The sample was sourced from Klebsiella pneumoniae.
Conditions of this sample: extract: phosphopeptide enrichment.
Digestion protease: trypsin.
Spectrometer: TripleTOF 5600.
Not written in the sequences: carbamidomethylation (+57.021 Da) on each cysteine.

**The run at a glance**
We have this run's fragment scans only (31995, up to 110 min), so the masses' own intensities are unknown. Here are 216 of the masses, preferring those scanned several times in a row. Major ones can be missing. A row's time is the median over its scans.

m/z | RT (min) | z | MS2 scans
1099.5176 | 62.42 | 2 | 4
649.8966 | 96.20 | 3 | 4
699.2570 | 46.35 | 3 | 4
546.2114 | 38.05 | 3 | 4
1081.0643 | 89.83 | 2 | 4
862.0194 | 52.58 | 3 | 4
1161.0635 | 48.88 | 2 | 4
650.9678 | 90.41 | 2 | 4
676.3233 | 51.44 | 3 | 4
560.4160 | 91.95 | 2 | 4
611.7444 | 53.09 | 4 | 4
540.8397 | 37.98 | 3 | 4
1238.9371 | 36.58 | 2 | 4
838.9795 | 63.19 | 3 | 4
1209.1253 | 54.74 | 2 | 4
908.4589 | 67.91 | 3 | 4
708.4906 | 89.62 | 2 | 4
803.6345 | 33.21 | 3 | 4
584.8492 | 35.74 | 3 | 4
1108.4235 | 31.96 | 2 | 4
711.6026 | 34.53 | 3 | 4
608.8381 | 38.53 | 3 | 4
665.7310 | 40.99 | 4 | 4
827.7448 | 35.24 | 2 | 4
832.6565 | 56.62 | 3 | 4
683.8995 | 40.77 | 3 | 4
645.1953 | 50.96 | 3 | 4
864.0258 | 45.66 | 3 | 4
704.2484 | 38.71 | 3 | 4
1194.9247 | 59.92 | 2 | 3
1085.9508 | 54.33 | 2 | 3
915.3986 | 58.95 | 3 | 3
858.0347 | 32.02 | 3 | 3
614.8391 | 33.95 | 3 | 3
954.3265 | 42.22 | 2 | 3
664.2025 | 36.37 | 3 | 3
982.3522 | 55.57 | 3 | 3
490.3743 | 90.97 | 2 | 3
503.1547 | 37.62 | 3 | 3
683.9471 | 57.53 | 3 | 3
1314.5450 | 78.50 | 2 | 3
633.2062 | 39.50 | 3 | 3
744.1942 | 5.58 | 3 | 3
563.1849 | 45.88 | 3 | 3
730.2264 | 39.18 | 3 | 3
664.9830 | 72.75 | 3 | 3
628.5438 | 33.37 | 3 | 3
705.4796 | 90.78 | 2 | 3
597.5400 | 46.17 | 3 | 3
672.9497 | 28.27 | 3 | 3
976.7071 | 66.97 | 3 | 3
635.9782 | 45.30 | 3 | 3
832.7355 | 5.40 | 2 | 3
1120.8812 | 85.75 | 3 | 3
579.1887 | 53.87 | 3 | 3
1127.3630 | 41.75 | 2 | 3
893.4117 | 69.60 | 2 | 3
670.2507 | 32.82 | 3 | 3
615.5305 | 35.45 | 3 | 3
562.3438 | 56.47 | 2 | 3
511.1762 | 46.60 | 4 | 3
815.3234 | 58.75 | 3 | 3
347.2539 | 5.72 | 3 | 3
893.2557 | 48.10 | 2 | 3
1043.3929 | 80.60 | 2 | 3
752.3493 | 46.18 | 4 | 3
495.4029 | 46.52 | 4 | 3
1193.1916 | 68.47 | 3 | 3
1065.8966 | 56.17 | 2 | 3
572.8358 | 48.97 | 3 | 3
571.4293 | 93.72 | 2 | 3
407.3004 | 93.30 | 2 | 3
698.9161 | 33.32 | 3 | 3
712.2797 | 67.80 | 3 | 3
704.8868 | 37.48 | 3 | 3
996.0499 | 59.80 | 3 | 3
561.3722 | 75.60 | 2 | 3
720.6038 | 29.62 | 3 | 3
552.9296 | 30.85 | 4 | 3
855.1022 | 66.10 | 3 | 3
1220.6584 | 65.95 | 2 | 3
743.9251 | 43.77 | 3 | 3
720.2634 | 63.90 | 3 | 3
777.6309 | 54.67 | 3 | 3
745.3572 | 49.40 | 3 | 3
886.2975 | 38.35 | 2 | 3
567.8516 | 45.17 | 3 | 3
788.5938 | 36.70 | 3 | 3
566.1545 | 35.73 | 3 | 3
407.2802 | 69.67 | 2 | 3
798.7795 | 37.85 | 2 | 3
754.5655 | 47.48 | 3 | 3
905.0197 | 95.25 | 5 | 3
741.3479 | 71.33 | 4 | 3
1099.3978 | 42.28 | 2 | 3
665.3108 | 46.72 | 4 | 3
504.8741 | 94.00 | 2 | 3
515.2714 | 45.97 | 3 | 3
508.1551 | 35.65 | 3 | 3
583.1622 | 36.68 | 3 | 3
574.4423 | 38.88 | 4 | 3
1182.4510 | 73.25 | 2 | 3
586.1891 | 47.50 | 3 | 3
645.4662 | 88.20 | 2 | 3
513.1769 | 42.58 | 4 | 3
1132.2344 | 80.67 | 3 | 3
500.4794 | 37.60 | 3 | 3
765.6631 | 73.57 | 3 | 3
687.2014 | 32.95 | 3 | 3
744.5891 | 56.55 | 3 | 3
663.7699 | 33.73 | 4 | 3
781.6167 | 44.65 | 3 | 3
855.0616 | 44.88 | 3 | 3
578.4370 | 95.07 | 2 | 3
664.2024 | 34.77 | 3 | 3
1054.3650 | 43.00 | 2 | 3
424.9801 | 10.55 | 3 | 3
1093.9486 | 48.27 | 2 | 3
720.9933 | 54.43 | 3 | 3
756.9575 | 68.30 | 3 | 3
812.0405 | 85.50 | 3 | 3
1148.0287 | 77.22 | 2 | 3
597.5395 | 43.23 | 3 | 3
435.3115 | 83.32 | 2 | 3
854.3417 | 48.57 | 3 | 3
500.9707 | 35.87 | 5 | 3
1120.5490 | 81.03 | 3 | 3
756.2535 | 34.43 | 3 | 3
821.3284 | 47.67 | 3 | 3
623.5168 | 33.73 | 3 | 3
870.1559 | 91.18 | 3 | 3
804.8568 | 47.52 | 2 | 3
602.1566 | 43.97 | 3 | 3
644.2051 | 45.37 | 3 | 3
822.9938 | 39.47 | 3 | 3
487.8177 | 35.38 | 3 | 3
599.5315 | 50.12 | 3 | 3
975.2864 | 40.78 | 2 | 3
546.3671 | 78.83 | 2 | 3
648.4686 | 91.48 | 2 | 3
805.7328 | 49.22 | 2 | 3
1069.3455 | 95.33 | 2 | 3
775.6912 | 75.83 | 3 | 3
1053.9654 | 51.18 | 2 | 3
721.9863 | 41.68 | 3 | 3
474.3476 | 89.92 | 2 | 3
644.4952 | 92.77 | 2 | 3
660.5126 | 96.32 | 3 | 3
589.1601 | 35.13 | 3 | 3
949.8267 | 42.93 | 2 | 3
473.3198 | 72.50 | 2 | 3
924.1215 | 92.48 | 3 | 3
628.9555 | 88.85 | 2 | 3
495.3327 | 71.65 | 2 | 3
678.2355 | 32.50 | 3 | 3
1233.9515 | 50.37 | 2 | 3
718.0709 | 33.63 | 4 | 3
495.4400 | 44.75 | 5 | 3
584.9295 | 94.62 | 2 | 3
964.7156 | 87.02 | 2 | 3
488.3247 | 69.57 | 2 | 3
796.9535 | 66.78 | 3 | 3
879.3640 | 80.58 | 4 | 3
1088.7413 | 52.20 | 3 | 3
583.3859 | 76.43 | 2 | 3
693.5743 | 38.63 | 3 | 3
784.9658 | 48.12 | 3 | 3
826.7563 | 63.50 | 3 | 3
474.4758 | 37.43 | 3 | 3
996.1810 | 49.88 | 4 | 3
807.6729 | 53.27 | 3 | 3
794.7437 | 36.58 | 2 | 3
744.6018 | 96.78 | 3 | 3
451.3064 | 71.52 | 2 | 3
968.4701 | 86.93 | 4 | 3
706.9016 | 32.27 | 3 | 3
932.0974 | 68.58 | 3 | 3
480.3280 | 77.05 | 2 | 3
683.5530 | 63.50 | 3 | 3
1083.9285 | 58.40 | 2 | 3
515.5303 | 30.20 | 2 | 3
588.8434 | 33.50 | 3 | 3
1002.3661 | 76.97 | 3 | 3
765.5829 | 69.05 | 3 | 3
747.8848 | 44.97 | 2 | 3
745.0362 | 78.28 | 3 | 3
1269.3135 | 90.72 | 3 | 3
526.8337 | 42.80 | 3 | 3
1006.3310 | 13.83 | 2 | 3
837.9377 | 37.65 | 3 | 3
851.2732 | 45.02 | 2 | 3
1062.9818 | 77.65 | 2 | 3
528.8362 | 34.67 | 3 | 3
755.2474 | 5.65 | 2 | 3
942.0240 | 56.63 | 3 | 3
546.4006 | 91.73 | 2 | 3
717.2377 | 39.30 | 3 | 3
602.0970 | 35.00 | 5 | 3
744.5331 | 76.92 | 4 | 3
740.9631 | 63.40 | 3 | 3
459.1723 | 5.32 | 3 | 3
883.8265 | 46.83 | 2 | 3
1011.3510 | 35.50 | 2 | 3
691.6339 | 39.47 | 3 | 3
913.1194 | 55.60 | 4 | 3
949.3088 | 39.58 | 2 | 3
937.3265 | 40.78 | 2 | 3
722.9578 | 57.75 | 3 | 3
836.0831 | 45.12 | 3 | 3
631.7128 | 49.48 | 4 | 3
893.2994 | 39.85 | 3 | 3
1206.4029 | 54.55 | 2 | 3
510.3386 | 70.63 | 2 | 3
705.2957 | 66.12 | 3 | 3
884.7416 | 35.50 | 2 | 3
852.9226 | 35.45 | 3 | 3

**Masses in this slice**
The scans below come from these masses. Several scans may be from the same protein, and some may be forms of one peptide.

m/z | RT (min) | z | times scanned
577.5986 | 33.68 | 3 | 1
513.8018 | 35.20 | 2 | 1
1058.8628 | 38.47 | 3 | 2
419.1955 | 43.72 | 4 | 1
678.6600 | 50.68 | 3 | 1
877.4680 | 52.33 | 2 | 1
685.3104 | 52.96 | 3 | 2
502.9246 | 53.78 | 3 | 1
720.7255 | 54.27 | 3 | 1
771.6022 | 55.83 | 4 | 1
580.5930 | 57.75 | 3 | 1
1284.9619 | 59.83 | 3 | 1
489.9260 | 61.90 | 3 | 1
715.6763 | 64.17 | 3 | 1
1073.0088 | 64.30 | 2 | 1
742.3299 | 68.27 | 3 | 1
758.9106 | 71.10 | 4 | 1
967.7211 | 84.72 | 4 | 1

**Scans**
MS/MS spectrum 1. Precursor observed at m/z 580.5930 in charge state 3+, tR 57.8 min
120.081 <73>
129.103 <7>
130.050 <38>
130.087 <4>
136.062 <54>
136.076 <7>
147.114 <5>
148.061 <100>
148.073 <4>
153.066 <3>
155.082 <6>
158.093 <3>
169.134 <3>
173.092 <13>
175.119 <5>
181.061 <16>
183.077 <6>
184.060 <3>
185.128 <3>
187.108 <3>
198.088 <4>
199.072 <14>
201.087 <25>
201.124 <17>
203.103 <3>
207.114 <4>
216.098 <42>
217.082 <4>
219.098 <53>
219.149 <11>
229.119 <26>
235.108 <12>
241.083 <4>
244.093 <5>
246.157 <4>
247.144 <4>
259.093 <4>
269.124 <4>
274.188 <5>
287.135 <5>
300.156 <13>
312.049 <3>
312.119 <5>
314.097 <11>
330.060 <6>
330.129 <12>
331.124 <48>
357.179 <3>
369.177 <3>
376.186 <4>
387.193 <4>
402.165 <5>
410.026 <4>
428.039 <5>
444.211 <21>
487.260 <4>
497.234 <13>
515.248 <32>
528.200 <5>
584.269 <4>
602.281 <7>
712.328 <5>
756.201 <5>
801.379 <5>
Assignments:
  148.061 y1
  219.098 y2
  216.098 b2
  331.124 b3
  444.211 b4
  515.248 b5
  602.281 b6
  801.379 b8
  130.050 y1-H2O
  201.087 y2-H2O
  330.129 y3-H2O
  198.088 b2-H2O
  199.072 b2-NH3
  314.097 b3-NH3
  497.234 b5-H2O
  584.269 b6-H2O
  712.328 b7-H2O
  185.128 internal LA
  201.124 internal DL-CO
  207.114 internal SF-CO
  217.082 internal ES
  219.149 internal FV-CO
  229.119 internal DL
  235.108 internal SF
  241.083 internal EE-H2O
  244.093 internal QD
  247.144 internal FV
  259.093 internal EE
  269.124 internal ASQ-H2O
  287.135 internal ASQ
  300.156 internal DLA
  357.179 internal QDL
  376.186 internal FVE
  120.081 immonium F
Proposed peptide: SQDLASQAEESFVEAE
Probability: 99%
Protein: Small ribosomal subunit protein uS2 (rpsB, A6T4X1)

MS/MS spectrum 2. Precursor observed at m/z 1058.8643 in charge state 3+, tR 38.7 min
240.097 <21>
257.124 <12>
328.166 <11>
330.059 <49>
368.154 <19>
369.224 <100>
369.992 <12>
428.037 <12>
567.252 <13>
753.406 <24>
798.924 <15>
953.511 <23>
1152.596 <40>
Assignments:
  369.224 y3
  753.406 y6
  953.511 y8
  1152.596 b10
  257.124 internal QQ
Proposed peptide: LAQQQQQAQQQQWAQTQAQTVQQQPPR
Probability: 60%
Not ruled out: anything else (prob. 40%)
Protein: Cell division protein FtsN (ftsN_2, A0A2X3CFV8), if the peptide is right

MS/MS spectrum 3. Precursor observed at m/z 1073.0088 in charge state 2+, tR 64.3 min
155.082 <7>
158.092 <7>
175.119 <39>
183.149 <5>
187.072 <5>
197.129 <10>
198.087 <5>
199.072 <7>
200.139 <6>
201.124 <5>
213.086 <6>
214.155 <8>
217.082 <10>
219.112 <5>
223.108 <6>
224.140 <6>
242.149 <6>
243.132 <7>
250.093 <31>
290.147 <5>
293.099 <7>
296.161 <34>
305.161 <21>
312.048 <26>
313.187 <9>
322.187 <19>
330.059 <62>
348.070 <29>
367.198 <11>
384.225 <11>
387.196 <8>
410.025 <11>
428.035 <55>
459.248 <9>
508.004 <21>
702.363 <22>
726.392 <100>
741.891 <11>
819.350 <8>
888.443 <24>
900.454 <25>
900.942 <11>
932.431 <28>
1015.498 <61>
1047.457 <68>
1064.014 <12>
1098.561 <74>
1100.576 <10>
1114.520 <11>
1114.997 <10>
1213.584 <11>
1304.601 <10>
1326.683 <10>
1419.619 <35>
Assignments:
  175.119 y1
  322.187 y2
  726.392 y6
  1098.561 y10
  1213.584 y11
  1326.683 y12
  741.891 y13^2
  900.454 y16^2
  1015.498 y18^2
  217.082 b2
  819.350 b7
  932.431 b8
  1047.457 b9
  1304.601 b12
  1419.619 b13
  158.092 y1-NH3
  305.161 y2-NH3
  199.072 b2-H2O
  1064.014 parent-H2O^2
  187.072 internal DA
  201.124 internal LS
  219.112 internal AF
Proposed peptide: DTETSERLDGLSDAFSVFR
Probability: 99%
Protein: Succinate dehydrogenase iron-sulfur subunit (sdhB, A6T6F3)

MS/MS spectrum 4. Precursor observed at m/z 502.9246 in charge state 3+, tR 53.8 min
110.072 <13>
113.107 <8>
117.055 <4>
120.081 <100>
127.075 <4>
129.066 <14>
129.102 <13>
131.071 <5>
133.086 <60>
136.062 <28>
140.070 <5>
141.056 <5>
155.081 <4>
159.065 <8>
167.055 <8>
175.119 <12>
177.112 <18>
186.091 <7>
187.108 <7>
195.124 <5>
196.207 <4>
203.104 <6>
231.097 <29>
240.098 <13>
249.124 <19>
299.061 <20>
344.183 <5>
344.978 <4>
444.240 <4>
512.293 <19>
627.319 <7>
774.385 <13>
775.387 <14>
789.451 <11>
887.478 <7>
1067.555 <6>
Assignments:
  175.119 y1
  512.293 y4
  627.319 y5
  774.385 y6
  887.478 y7
  444.240 y7^2
  249.124 a2
  344.183 internal TEI
  110.072 immonium H
  120.081 immonium F
Proposed peptide: FETEIIFDHISR
Probability: 90%
Protein: Thioredoxin reductase (LS45_05635, A0AAW3G7P7)

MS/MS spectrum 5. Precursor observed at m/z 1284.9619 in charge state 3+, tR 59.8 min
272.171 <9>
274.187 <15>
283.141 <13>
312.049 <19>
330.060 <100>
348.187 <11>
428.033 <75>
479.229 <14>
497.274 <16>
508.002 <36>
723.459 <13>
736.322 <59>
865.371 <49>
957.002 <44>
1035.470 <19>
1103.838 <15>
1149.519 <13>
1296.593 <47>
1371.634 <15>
Assignments:
  348.187 y3
  479.229 y4
  736.322 y7
  865.371 y8
  1035.470 y10
  1149.519 y11
  1296.593 y12
  497.274 b5
  283.141 b3-H2O
Proposed peptide: DGKPVTVTVELQQSNQTQVDSSTIFNGIEGAEMSNK picked at isotope +1
Probability: 55%
Not ruled out: anything else (prob. 45%)
Protein: peptidase Do (degP, A6T4W5), if the peptide is right

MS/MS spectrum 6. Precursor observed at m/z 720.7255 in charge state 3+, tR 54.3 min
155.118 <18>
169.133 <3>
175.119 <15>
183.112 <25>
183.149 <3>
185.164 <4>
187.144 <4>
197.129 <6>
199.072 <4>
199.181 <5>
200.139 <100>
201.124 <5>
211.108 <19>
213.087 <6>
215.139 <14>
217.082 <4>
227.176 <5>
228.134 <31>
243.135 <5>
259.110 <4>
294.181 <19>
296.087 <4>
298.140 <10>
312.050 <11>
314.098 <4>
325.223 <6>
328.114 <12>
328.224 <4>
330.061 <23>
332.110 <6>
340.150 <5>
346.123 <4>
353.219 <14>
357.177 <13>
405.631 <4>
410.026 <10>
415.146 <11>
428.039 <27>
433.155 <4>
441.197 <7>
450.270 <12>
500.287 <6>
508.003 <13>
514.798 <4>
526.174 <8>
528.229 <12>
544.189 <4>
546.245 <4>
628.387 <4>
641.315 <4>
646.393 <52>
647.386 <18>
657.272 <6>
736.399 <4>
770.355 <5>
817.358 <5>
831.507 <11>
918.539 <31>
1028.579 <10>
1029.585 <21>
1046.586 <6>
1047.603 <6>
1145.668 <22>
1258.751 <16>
Assignments:
  294.181 y2
  197.129 y3^2
  450.270 y4
  646.393 y6
  831.507 y8
  918.539 y9
  1145.668 y11
  1258.751 y12
  228.134 b2
  357.177 b3
  1028.579 y10-H2O
  514.798 y10-H2O^2
  211.108 b2-NH3
  340.150 b3-NH3
  200.139 a2
  187.144 internal TL-CO
  199.072 internal ES-H2O
  199.181 internal LL-CO
  215.139 internal TL
  217.082 internal ES
  227.176 internal LL
  243.135 internal LE
  314.098 internal ESD-H2O
  325.223 internal KPV
  328.114 internal DET-H2O
  328.224 internal TLL
  332.110 internal ESD
  346.123 internal DET
  353.219 internal PVGV
  433.155 internal SDET
  500.287 internal PVGVF
Proposed peptide: NLESDETLLVQSGKPVGVFK
Probability: 99%
Protein: Urocanate hydratase (hutU, A6T6L0)

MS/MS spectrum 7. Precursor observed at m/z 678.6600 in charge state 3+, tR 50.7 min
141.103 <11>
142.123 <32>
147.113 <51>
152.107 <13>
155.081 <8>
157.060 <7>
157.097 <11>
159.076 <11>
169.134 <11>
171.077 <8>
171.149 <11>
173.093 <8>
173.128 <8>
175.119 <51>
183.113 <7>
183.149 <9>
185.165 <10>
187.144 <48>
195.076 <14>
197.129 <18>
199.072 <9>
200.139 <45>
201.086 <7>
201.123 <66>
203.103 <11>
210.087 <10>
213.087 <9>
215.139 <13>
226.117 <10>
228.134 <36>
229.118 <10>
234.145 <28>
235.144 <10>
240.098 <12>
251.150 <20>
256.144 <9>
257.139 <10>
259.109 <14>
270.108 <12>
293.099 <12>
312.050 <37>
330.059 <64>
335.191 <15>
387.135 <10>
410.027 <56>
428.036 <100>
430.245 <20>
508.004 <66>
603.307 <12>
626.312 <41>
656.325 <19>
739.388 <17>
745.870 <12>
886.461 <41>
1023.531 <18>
Assignments:
  147.113 y1
  234.145 y2
  335.191 y3
  626.312 y6
  739.388 y7
  886.461 y8
  1023.531 y9
  215.139 b2
  197.129 b2-H2O
  656.325 b6-CH4SO
  187.144 a2
Proposed peptide: LTTEQM(+15.99)QYHFLSGFTSK
Probability: 99%
Protein: Phosphoenolpyruvate carboxykinase (ATP) (pckA_2, A0A377W428)

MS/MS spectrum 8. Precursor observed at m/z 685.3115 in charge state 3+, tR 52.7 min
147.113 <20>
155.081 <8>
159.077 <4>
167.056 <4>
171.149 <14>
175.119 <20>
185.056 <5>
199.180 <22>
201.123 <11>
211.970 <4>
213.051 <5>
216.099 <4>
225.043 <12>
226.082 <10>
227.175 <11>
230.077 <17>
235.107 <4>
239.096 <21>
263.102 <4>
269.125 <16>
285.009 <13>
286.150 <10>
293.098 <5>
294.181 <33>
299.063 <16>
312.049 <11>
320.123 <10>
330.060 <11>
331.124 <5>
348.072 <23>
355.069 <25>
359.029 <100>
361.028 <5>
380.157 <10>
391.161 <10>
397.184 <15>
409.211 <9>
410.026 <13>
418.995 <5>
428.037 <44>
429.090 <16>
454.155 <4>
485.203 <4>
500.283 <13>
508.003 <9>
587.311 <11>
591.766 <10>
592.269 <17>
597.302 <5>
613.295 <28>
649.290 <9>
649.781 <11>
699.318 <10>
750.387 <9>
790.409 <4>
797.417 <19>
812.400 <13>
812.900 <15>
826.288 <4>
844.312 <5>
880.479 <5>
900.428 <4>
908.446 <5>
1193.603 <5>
Assignments:
  147.113 y1
  294.181 y2
  409.211 y3
  613.295 y5
  797.417 y7
  1193.603 y11
  597.302 y11^2
  230.077 b2
  331.124 b3
  908.446 y8-NH3
  213.051 b2-NH3
Proposed peptide: DNTGTENEPGNQLAGFDFK
Probability: 90%
Protein: Surface assembly of capsule (Q5XL56)

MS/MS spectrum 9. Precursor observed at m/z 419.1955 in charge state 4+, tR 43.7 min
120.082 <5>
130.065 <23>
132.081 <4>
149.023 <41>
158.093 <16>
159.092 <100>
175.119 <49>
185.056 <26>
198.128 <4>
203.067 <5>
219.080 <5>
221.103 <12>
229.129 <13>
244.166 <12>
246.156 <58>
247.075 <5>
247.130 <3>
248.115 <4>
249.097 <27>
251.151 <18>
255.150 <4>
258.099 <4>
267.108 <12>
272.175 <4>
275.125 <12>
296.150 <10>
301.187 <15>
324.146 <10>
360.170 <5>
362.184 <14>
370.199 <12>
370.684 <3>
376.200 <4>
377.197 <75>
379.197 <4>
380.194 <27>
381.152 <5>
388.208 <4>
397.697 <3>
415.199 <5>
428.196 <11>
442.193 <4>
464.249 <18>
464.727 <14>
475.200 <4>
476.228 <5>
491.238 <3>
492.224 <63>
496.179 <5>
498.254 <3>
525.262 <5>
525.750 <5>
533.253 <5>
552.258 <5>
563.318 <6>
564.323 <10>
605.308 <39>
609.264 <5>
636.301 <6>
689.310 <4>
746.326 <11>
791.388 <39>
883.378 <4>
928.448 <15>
Assignments:
  175.119 y1
  246.156 y2
  377.197 y3
  492.224 y4
  605.308 y5
  791.388 y6
  928.448 y7
  464.727 y7^2
  533.253 y8^2
  496.179 b4
  609.264 b5
  746.326 b6
  883.378 b7
  442.193 b7^2
  158.093 y1-NH3
  229.129 y2-NH3
  360.170 y3-NH3
  475.200 y4-NH3
  203.067 a2
  219.080 internal DM-CO
  247.075 internal DM
  247.130 internal HH-CO
  251.151 internal HL
  275.125 internal HH
  296.150 internal HW-CO
  324.146 internal HW
  381.152 internal DQH
  388.208 internal HLH
  415.199 internal WLD
  552.258 internal HWLD
  159.092 immonium W
Proposed peptide: DDQHLHHWLDMAR
Probability: 99%
Protein: Urocanate hydratase (hutU, A6T6L0)
Probably co-isolated: EHIPVLVYGPK (3+), giving y2 244.166, b2 267.108, y3 301.187, b3 380.194, y4 464.249, y5 563.318

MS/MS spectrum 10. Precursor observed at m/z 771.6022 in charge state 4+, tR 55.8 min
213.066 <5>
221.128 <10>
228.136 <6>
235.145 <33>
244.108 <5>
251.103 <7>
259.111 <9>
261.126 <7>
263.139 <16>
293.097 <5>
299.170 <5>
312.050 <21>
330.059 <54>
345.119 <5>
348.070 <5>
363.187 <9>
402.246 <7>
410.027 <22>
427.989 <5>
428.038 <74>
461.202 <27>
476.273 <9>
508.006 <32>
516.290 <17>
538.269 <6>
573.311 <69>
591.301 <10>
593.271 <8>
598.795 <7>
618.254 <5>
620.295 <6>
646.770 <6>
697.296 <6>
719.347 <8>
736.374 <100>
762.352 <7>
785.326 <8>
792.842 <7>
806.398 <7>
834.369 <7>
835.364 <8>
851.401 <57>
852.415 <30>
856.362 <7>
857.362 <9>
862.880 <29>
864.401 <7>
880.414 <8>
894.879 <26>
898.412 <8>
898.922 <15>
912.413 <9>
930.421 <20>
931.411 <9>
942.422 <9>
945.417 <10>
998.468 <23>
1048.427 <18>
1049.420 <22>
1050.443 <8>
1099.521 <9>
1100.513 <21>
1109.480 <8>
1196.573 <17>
Assignments:
  402.246 y3
  516.290 y4
  573.311 y5
  736.374 y6
  851.401 y7
  998.468 y8
  1099.521 y9
  1196.573 y10
  598.795 y10^2
  785.326 b7
  856.362 b8
  894.879 b16^2
  719.347 y6-NH3
  834.369 y7-NH3
  593.271 b6-CH4SO
  857.362 b15-H2O^2
  299.170 internal VQA
  461.202 internal PTFD
Proposed peptide: SM(+15.99)ADHVQAMLAFHEM(+15.99)GVPTFDYGNNIR
Probability: 45%
Not ruled out: SM(+15.99)ADHVQAM(+15.99)LAFHEMGVPTFDYGNNIR (prob. 45%)
Protein: Urocanate hydratase (hutU, A6T6L0)

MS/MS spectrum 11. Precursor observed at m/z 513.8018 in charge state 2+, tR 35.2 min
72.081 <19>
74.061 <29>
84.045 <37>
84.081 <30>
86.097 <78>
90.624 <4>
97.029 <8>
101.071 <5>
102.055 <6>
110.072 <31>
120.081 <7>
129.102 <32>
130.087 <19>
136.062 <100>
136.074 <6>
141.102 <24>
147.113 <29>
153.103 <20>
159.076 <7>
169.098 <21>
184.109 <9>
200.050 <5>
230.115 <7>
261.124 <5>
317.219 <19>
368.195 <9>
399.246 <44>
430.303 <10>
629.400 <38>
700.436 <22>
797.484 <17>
Assignments:
  147.113 y1
  317.219 y3
  430.303 y4
  629.400 y6
  700.436 y7
  797.484 y8
  399.246 y8^2
  230.115 b3
  129.102 y1-H2O
  130.087 y1-NH3
  101.071 a2
  141.102 internal PA-CO
  159.076 internal GT
  169.098 internal PA
  368.195 internal PAAQ
  74.061 immonium T
  84.045 immonium Q-NH3
  84.081 immonium K-NH3
  86.097 immonium L/I
Proposed peptide: AGTPAAQIGLK
Probability: 99%
Protein: peptidase Do (degP, A6T4W5)

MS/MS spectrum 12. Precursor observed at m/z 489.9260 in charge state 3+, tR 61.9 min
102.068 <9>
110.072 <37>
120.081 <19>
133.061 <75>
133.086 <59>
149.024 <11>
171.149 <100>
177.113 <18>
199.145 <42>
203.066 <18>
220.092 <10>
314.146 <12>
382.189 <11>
Assignments:
  133.061 y1
  220.092 y2
  199.145 b2
  203.066 y2-NH3
  171.149 a2
  314.146 internal ANQ
  382.189 internal IHM
  110.072 immonium H
Proposed peptide: VVANQIIHMLESN
Probability: 90%
Protein: Shikimate kinase 1 (aroK, A6TF14)

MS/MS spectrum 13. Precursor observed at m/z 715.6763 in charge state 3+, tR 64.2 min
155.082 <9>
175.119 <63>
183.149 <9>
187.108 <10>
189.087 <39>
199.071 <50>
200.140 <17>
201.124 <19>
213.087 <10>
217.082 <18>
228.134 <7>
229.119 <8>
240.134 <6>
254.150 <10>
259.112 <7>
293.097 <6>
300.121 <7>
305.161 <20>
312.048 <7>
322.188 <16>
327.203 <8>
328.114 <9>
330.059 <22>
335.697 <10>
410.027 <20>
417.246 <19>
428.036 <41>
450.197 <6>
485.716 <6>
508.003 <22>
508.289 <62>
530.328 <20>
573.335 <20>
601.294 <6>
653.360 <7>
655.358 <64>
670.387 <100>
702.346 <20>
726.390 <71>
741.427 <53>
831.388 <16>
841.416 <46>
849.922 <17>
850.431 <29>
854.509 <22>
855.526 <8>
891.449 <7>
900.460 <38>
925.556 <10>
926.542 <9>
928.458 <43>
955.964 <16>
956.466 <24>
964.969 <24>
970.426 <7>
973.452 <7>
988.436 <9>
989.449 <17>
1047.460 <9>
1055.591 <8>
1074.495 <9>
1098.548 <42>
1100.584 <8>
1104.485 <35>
Same neutral mass as scan 3, at another charge and at about the same time. The peaks in common include scan 3's b2, b9, y1, y2, y6, y10 and y16^2.
Assignments:
  175.119 y1
  322.188 y2
  508.289 y4
  655.358 y5
  726.390 y6
  841.416 y7
  928.458 y8
  1098.548 y10
  849.922 y15^2
  900.460 y16^2
  964.969 y17^2
  217.082 b2
  1047.460 b9
  1104.485 b10
  305.161 y2-NH3
  891.449 y16-H2O^2
  955.964 y17-H2O^2
  956.466 y17-NH3^2
  199.071 b2-H2O
  328.114 b3-H2O
  189.087 a2
  187.108 internal SV
  201.124 internal LS
  229.119 internal LD
Proposed peptide: DTETSERLDGLSDAFSVFR
Probability: 99%
Protein: Succinate dehydrogenase iron-sulfur subunit (sdhB, A6T6F3)
Probably co-isolated: GPLENDGFSAVEAIAPGVIER (3+), giving b2 155.082, y3 417.246, y5 573.335, y6 670.387, y7 741.427, y8 854.509, b10 988.436

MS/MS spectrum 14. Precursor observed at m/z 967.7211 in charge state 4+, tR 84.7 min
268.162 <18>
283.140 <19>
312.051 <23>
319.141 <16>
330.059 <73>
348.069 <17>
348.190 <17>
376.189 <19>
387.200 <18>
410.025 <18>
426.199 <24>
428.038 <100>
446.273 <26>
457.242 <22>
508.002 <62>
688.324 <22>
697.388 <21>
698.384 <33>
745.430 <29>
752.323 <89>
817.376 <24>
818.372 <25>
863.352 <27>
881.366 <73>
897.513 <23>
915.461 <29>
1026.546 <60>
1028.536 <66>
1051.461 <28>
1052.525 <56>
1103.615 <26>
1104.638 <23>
Assignments:
  348.190 y3
  752.323 y7
  881.366 y8
  1051.461 y10
  697.388 b7
  897.513 b9
  1026.546 b10
  698.384 b13^2
  688.324 y7-CH4SO
  863.352 y8-H2O
  283.140 b3-H2O
  319.141 internal FNG
  457.242 internal LQQS
Proposed peptide: DGKPVTVTVELQQSNQTQVDSSTIFNGIEGAEM(+15.99)SNK
Probability: 60%
Not ruled out: anything else (prob. 40%)
Protein: peptidase Do (degP, A6T4W5), if the peptide is right

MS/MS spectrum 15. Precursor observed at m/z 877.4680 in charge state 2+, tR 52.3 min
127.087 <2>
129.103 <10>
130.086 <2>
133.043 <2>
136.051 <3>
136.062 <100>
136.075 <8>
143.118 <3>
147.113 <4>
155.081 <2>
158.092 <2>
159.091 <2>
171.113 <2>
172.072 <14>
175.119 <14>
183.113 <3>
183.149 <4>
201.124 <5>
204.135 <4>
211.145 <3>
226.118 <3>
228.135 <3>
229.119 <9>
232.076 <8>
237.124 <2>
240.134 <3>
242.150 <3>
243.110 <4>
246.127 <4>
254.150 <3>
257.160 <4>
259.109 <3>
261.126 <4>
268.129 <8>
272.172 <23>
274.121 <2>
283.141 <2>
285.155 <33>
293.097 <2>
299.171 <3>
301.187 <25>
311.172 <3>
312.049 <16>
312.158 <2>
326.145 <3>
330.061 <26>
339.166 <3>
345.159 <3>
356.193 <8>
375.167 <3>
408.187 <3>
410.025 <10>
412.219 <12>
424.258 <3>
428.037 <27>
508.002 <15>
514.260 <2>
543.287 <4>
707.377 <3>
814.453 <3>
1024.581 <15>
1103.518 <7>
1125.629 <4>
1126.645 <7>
Assignments:
  147.113 y1
  204.135 y2
  301.187 y3
  543.287 y5
  1024.581 y10
  1125.629 y11
  172.072 b2
  285.155 b3
  356.193 b4
  129.103 y1-H2O
  130.086 y1-NH3
  412.219 y4-NH3
  268.129 b3-NH3
  339.166 b4-NH3
  257.160 a3
  242.150 internal GLA
  283.141 internal QPG
  299.171 internal ALN
  345.159 internal LAC
  133.043 immonium C(cam)
Proposed peptide: NGLACITPISALNQPGK
Probability: 99%
Protein: Succinate dehydrogenase iron-sulfur subunit (sdhB, A6T6F3)

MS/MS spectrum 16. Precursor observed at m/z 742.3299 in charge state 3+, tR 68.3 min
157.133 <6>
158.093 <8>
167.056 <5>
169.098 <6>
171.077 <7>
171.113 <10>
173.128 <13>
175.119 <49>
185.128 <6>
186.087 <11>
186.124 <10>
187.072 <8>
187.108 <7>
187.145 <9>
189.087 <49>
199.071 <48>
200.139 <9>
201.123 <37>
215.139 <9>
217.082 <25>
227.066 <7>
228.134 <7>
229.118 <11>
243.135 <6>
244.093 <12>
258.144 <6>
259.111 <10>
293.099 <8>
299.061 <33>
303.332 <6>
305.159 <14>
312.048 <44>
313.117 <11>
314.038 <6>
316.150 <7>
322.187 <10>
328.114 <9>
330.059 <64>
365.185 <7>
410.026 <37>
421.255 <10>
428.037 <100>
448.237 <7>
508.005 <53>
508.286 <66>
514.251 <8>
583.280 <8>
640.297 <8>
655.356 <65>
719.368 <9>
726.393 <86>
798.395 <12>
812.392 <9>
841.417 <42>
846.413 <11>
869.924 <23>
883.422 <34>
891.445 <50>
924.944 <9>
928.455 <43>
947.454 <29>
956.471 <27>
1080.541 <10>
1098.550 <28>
Relative to scan 13, this peptide measures about 79.96 Da heavier. The peaks in common include that scan's y1, y2, y4, y5, y6, y7, y8 and y10.
Assignments:
  175.119 y1
  322.187 y2
  421.255 y3
  508.286 y4
  655.356 y5
  726.393 y6
  841.417 y7
  928.455 y8
  1098.550 y10
  217.082 b2
  158.093 y1-NH3
  305.159 y2-NH3
  1080.541 y10-H2O
  891.445 y16-H3PO4^2
  199.071 b2-H2O
  328.114 b3-H2O
  189.087 a2
  169.098 internal SV-H2O
  171.113 internal GL
  173.128 internal LS-CO
  187.072 internal DA
  187.108 internal SV
  201.123 internal LS
  229.118 internal LD
  258.144 internal GLS
  316.150 internal LSD
Proposed peptide: DTETS(+79.97)ERLDGLSDAFSVFR
Probability: 50%
Not ruled out: DTET(+79.97)SERLDGLSDAFSVFR (prob. 50%)
Protein: Succinate dehydrogenase iron-sulfur subunit (sdhB, A6T6F3)

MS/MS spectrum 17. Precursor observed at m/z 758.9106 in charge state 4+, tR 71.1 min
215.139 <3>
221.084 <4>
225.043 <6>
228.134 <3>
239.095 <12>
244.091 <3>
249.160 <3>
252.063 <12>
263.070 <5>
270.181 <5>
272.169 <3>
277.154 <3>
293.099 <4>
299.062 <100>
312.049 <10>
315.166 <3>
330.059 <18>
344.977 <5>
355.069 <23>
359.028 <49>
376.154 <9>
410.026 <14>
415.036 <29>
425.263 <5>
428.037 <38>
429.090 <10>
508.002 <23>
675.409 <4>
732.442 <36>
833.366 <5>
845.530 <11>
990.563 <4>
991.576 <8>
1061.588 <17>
Assignments:
  425.263 y3
  675.409 y5
  990.563 y8
  1061.588 y9
  270.181 b3
Proposed peptide: VAVIGGGNTAVEEALYLSNIASEVHLIHR
Probability: 60%
Not ruled out: anything else (prob. 40%)
Protein: Thioredoxin reductase (LS45_05635, A0AAW3G7P7), if the peptide is right

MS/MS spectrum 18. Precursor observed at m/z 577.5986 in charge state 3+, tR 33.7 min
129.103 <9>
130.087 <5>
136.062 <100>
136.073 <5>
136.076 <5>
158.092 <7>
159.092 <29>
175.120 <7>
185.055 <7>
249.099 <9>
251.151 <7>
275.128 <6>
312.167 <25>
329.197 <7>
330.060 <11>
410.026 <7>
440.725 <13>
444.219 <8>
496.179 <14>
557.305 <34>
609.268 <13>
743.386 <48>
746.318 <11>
Assignments:
  175.120 y1
  275.128 y5^2
  496.179 b4
  609.268 b5
  746.318 b6
  158.092 y1-NH3
  159.092 immonium W
Proposed peptide: DDQHLHHWLDMGAR
Probability: 90%
Protein: a variant or close relative of Urocanate hydratase (hutU, A6T6L0)

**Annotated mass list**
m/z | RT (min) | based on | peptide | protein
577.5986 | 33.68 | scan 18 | DDQHLHHWLDMGAR | a variant or close relative of hutU
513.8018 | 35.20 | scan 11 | AGTPAAQIGLK | degP
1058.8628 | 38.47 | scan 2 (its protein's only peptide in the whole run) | LAQQQQQAQQQQWAQTQAQTVQQQPPR (uncertain) | Cell division protein FtsN (A0A2X3CFV8), if the peptide is right (rests on one peptide)
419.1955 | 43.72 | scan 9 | DDQHLHHWLDMAR | hutU
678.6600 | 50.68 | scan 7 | LTTEQM(+15.99)QYHFLSGFTSK | Phosphoenolpyruvate carboxykinase (ATP) (A0A377W428)
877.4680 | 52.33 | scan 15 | NGLACITPISALNQPGK | sdhB
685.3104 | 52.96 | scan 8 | DNTGTENEPGNQLAGFDFK | Surface assembly of capsule (Q5XL56)
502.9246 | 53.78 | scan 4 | FETEIIFDHISR | Thioredoxin reductase (A0AAW3G7P7)
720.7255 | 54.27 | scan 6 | NLESDETLLVQSGKPVGVFK | hutU
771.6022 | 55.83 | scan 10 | SM(+15.99)ADHVQAMLAFHEM(+15.99)GVPTFDYGNNIR (site uncertain) | hutU
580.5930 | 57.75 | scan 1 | SQDLASQAEESFVEAE | rpsB
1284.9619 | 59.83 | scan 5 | DGKPVTVTVELQQSNQTQVDSSTIFNGIEGAEMSNK picked at isotope +1 (uncertain) | degP, if the peptide is right
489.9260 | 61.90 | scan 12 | VVANQIIHMLESN | aroK
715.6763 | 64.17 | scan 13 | DTETSERLDGLSDAFSVFR | sdhB
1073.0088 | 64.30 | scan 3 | DTETSERLDGLSDAFSVFR | sdhB
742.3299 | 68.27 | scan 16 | DTETS(+79.97)ERLDGLSDAFSVFR (site uncertain) | sdhB
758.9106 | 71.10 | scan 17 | VAVIGGGNTAVEEALYLSNIASEVHLIHR (uncertain) | Thioredoxin reductase (A0AAW3G7P7), if the peptide is right
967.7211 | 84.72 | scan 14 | DGKPVTVTVELQQSNQTQVDSSTIFNGIEGAEM(+15.99)SNK (uncertain) | degP, if the peptide is right

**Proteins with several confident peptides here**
- Scans 3, 13, 15 and 16: 2 peptides of Succinate dehydrogenase iron-sulfur subunit (sdhB, A6T6F3). These scans cover residues 71-87 and 187-205 of its 238 residues.
- Scans 6, 9, 10 and 18: 4 peptides of Urocanate hydratase (hutU, A6T6L0) or of its close relatives.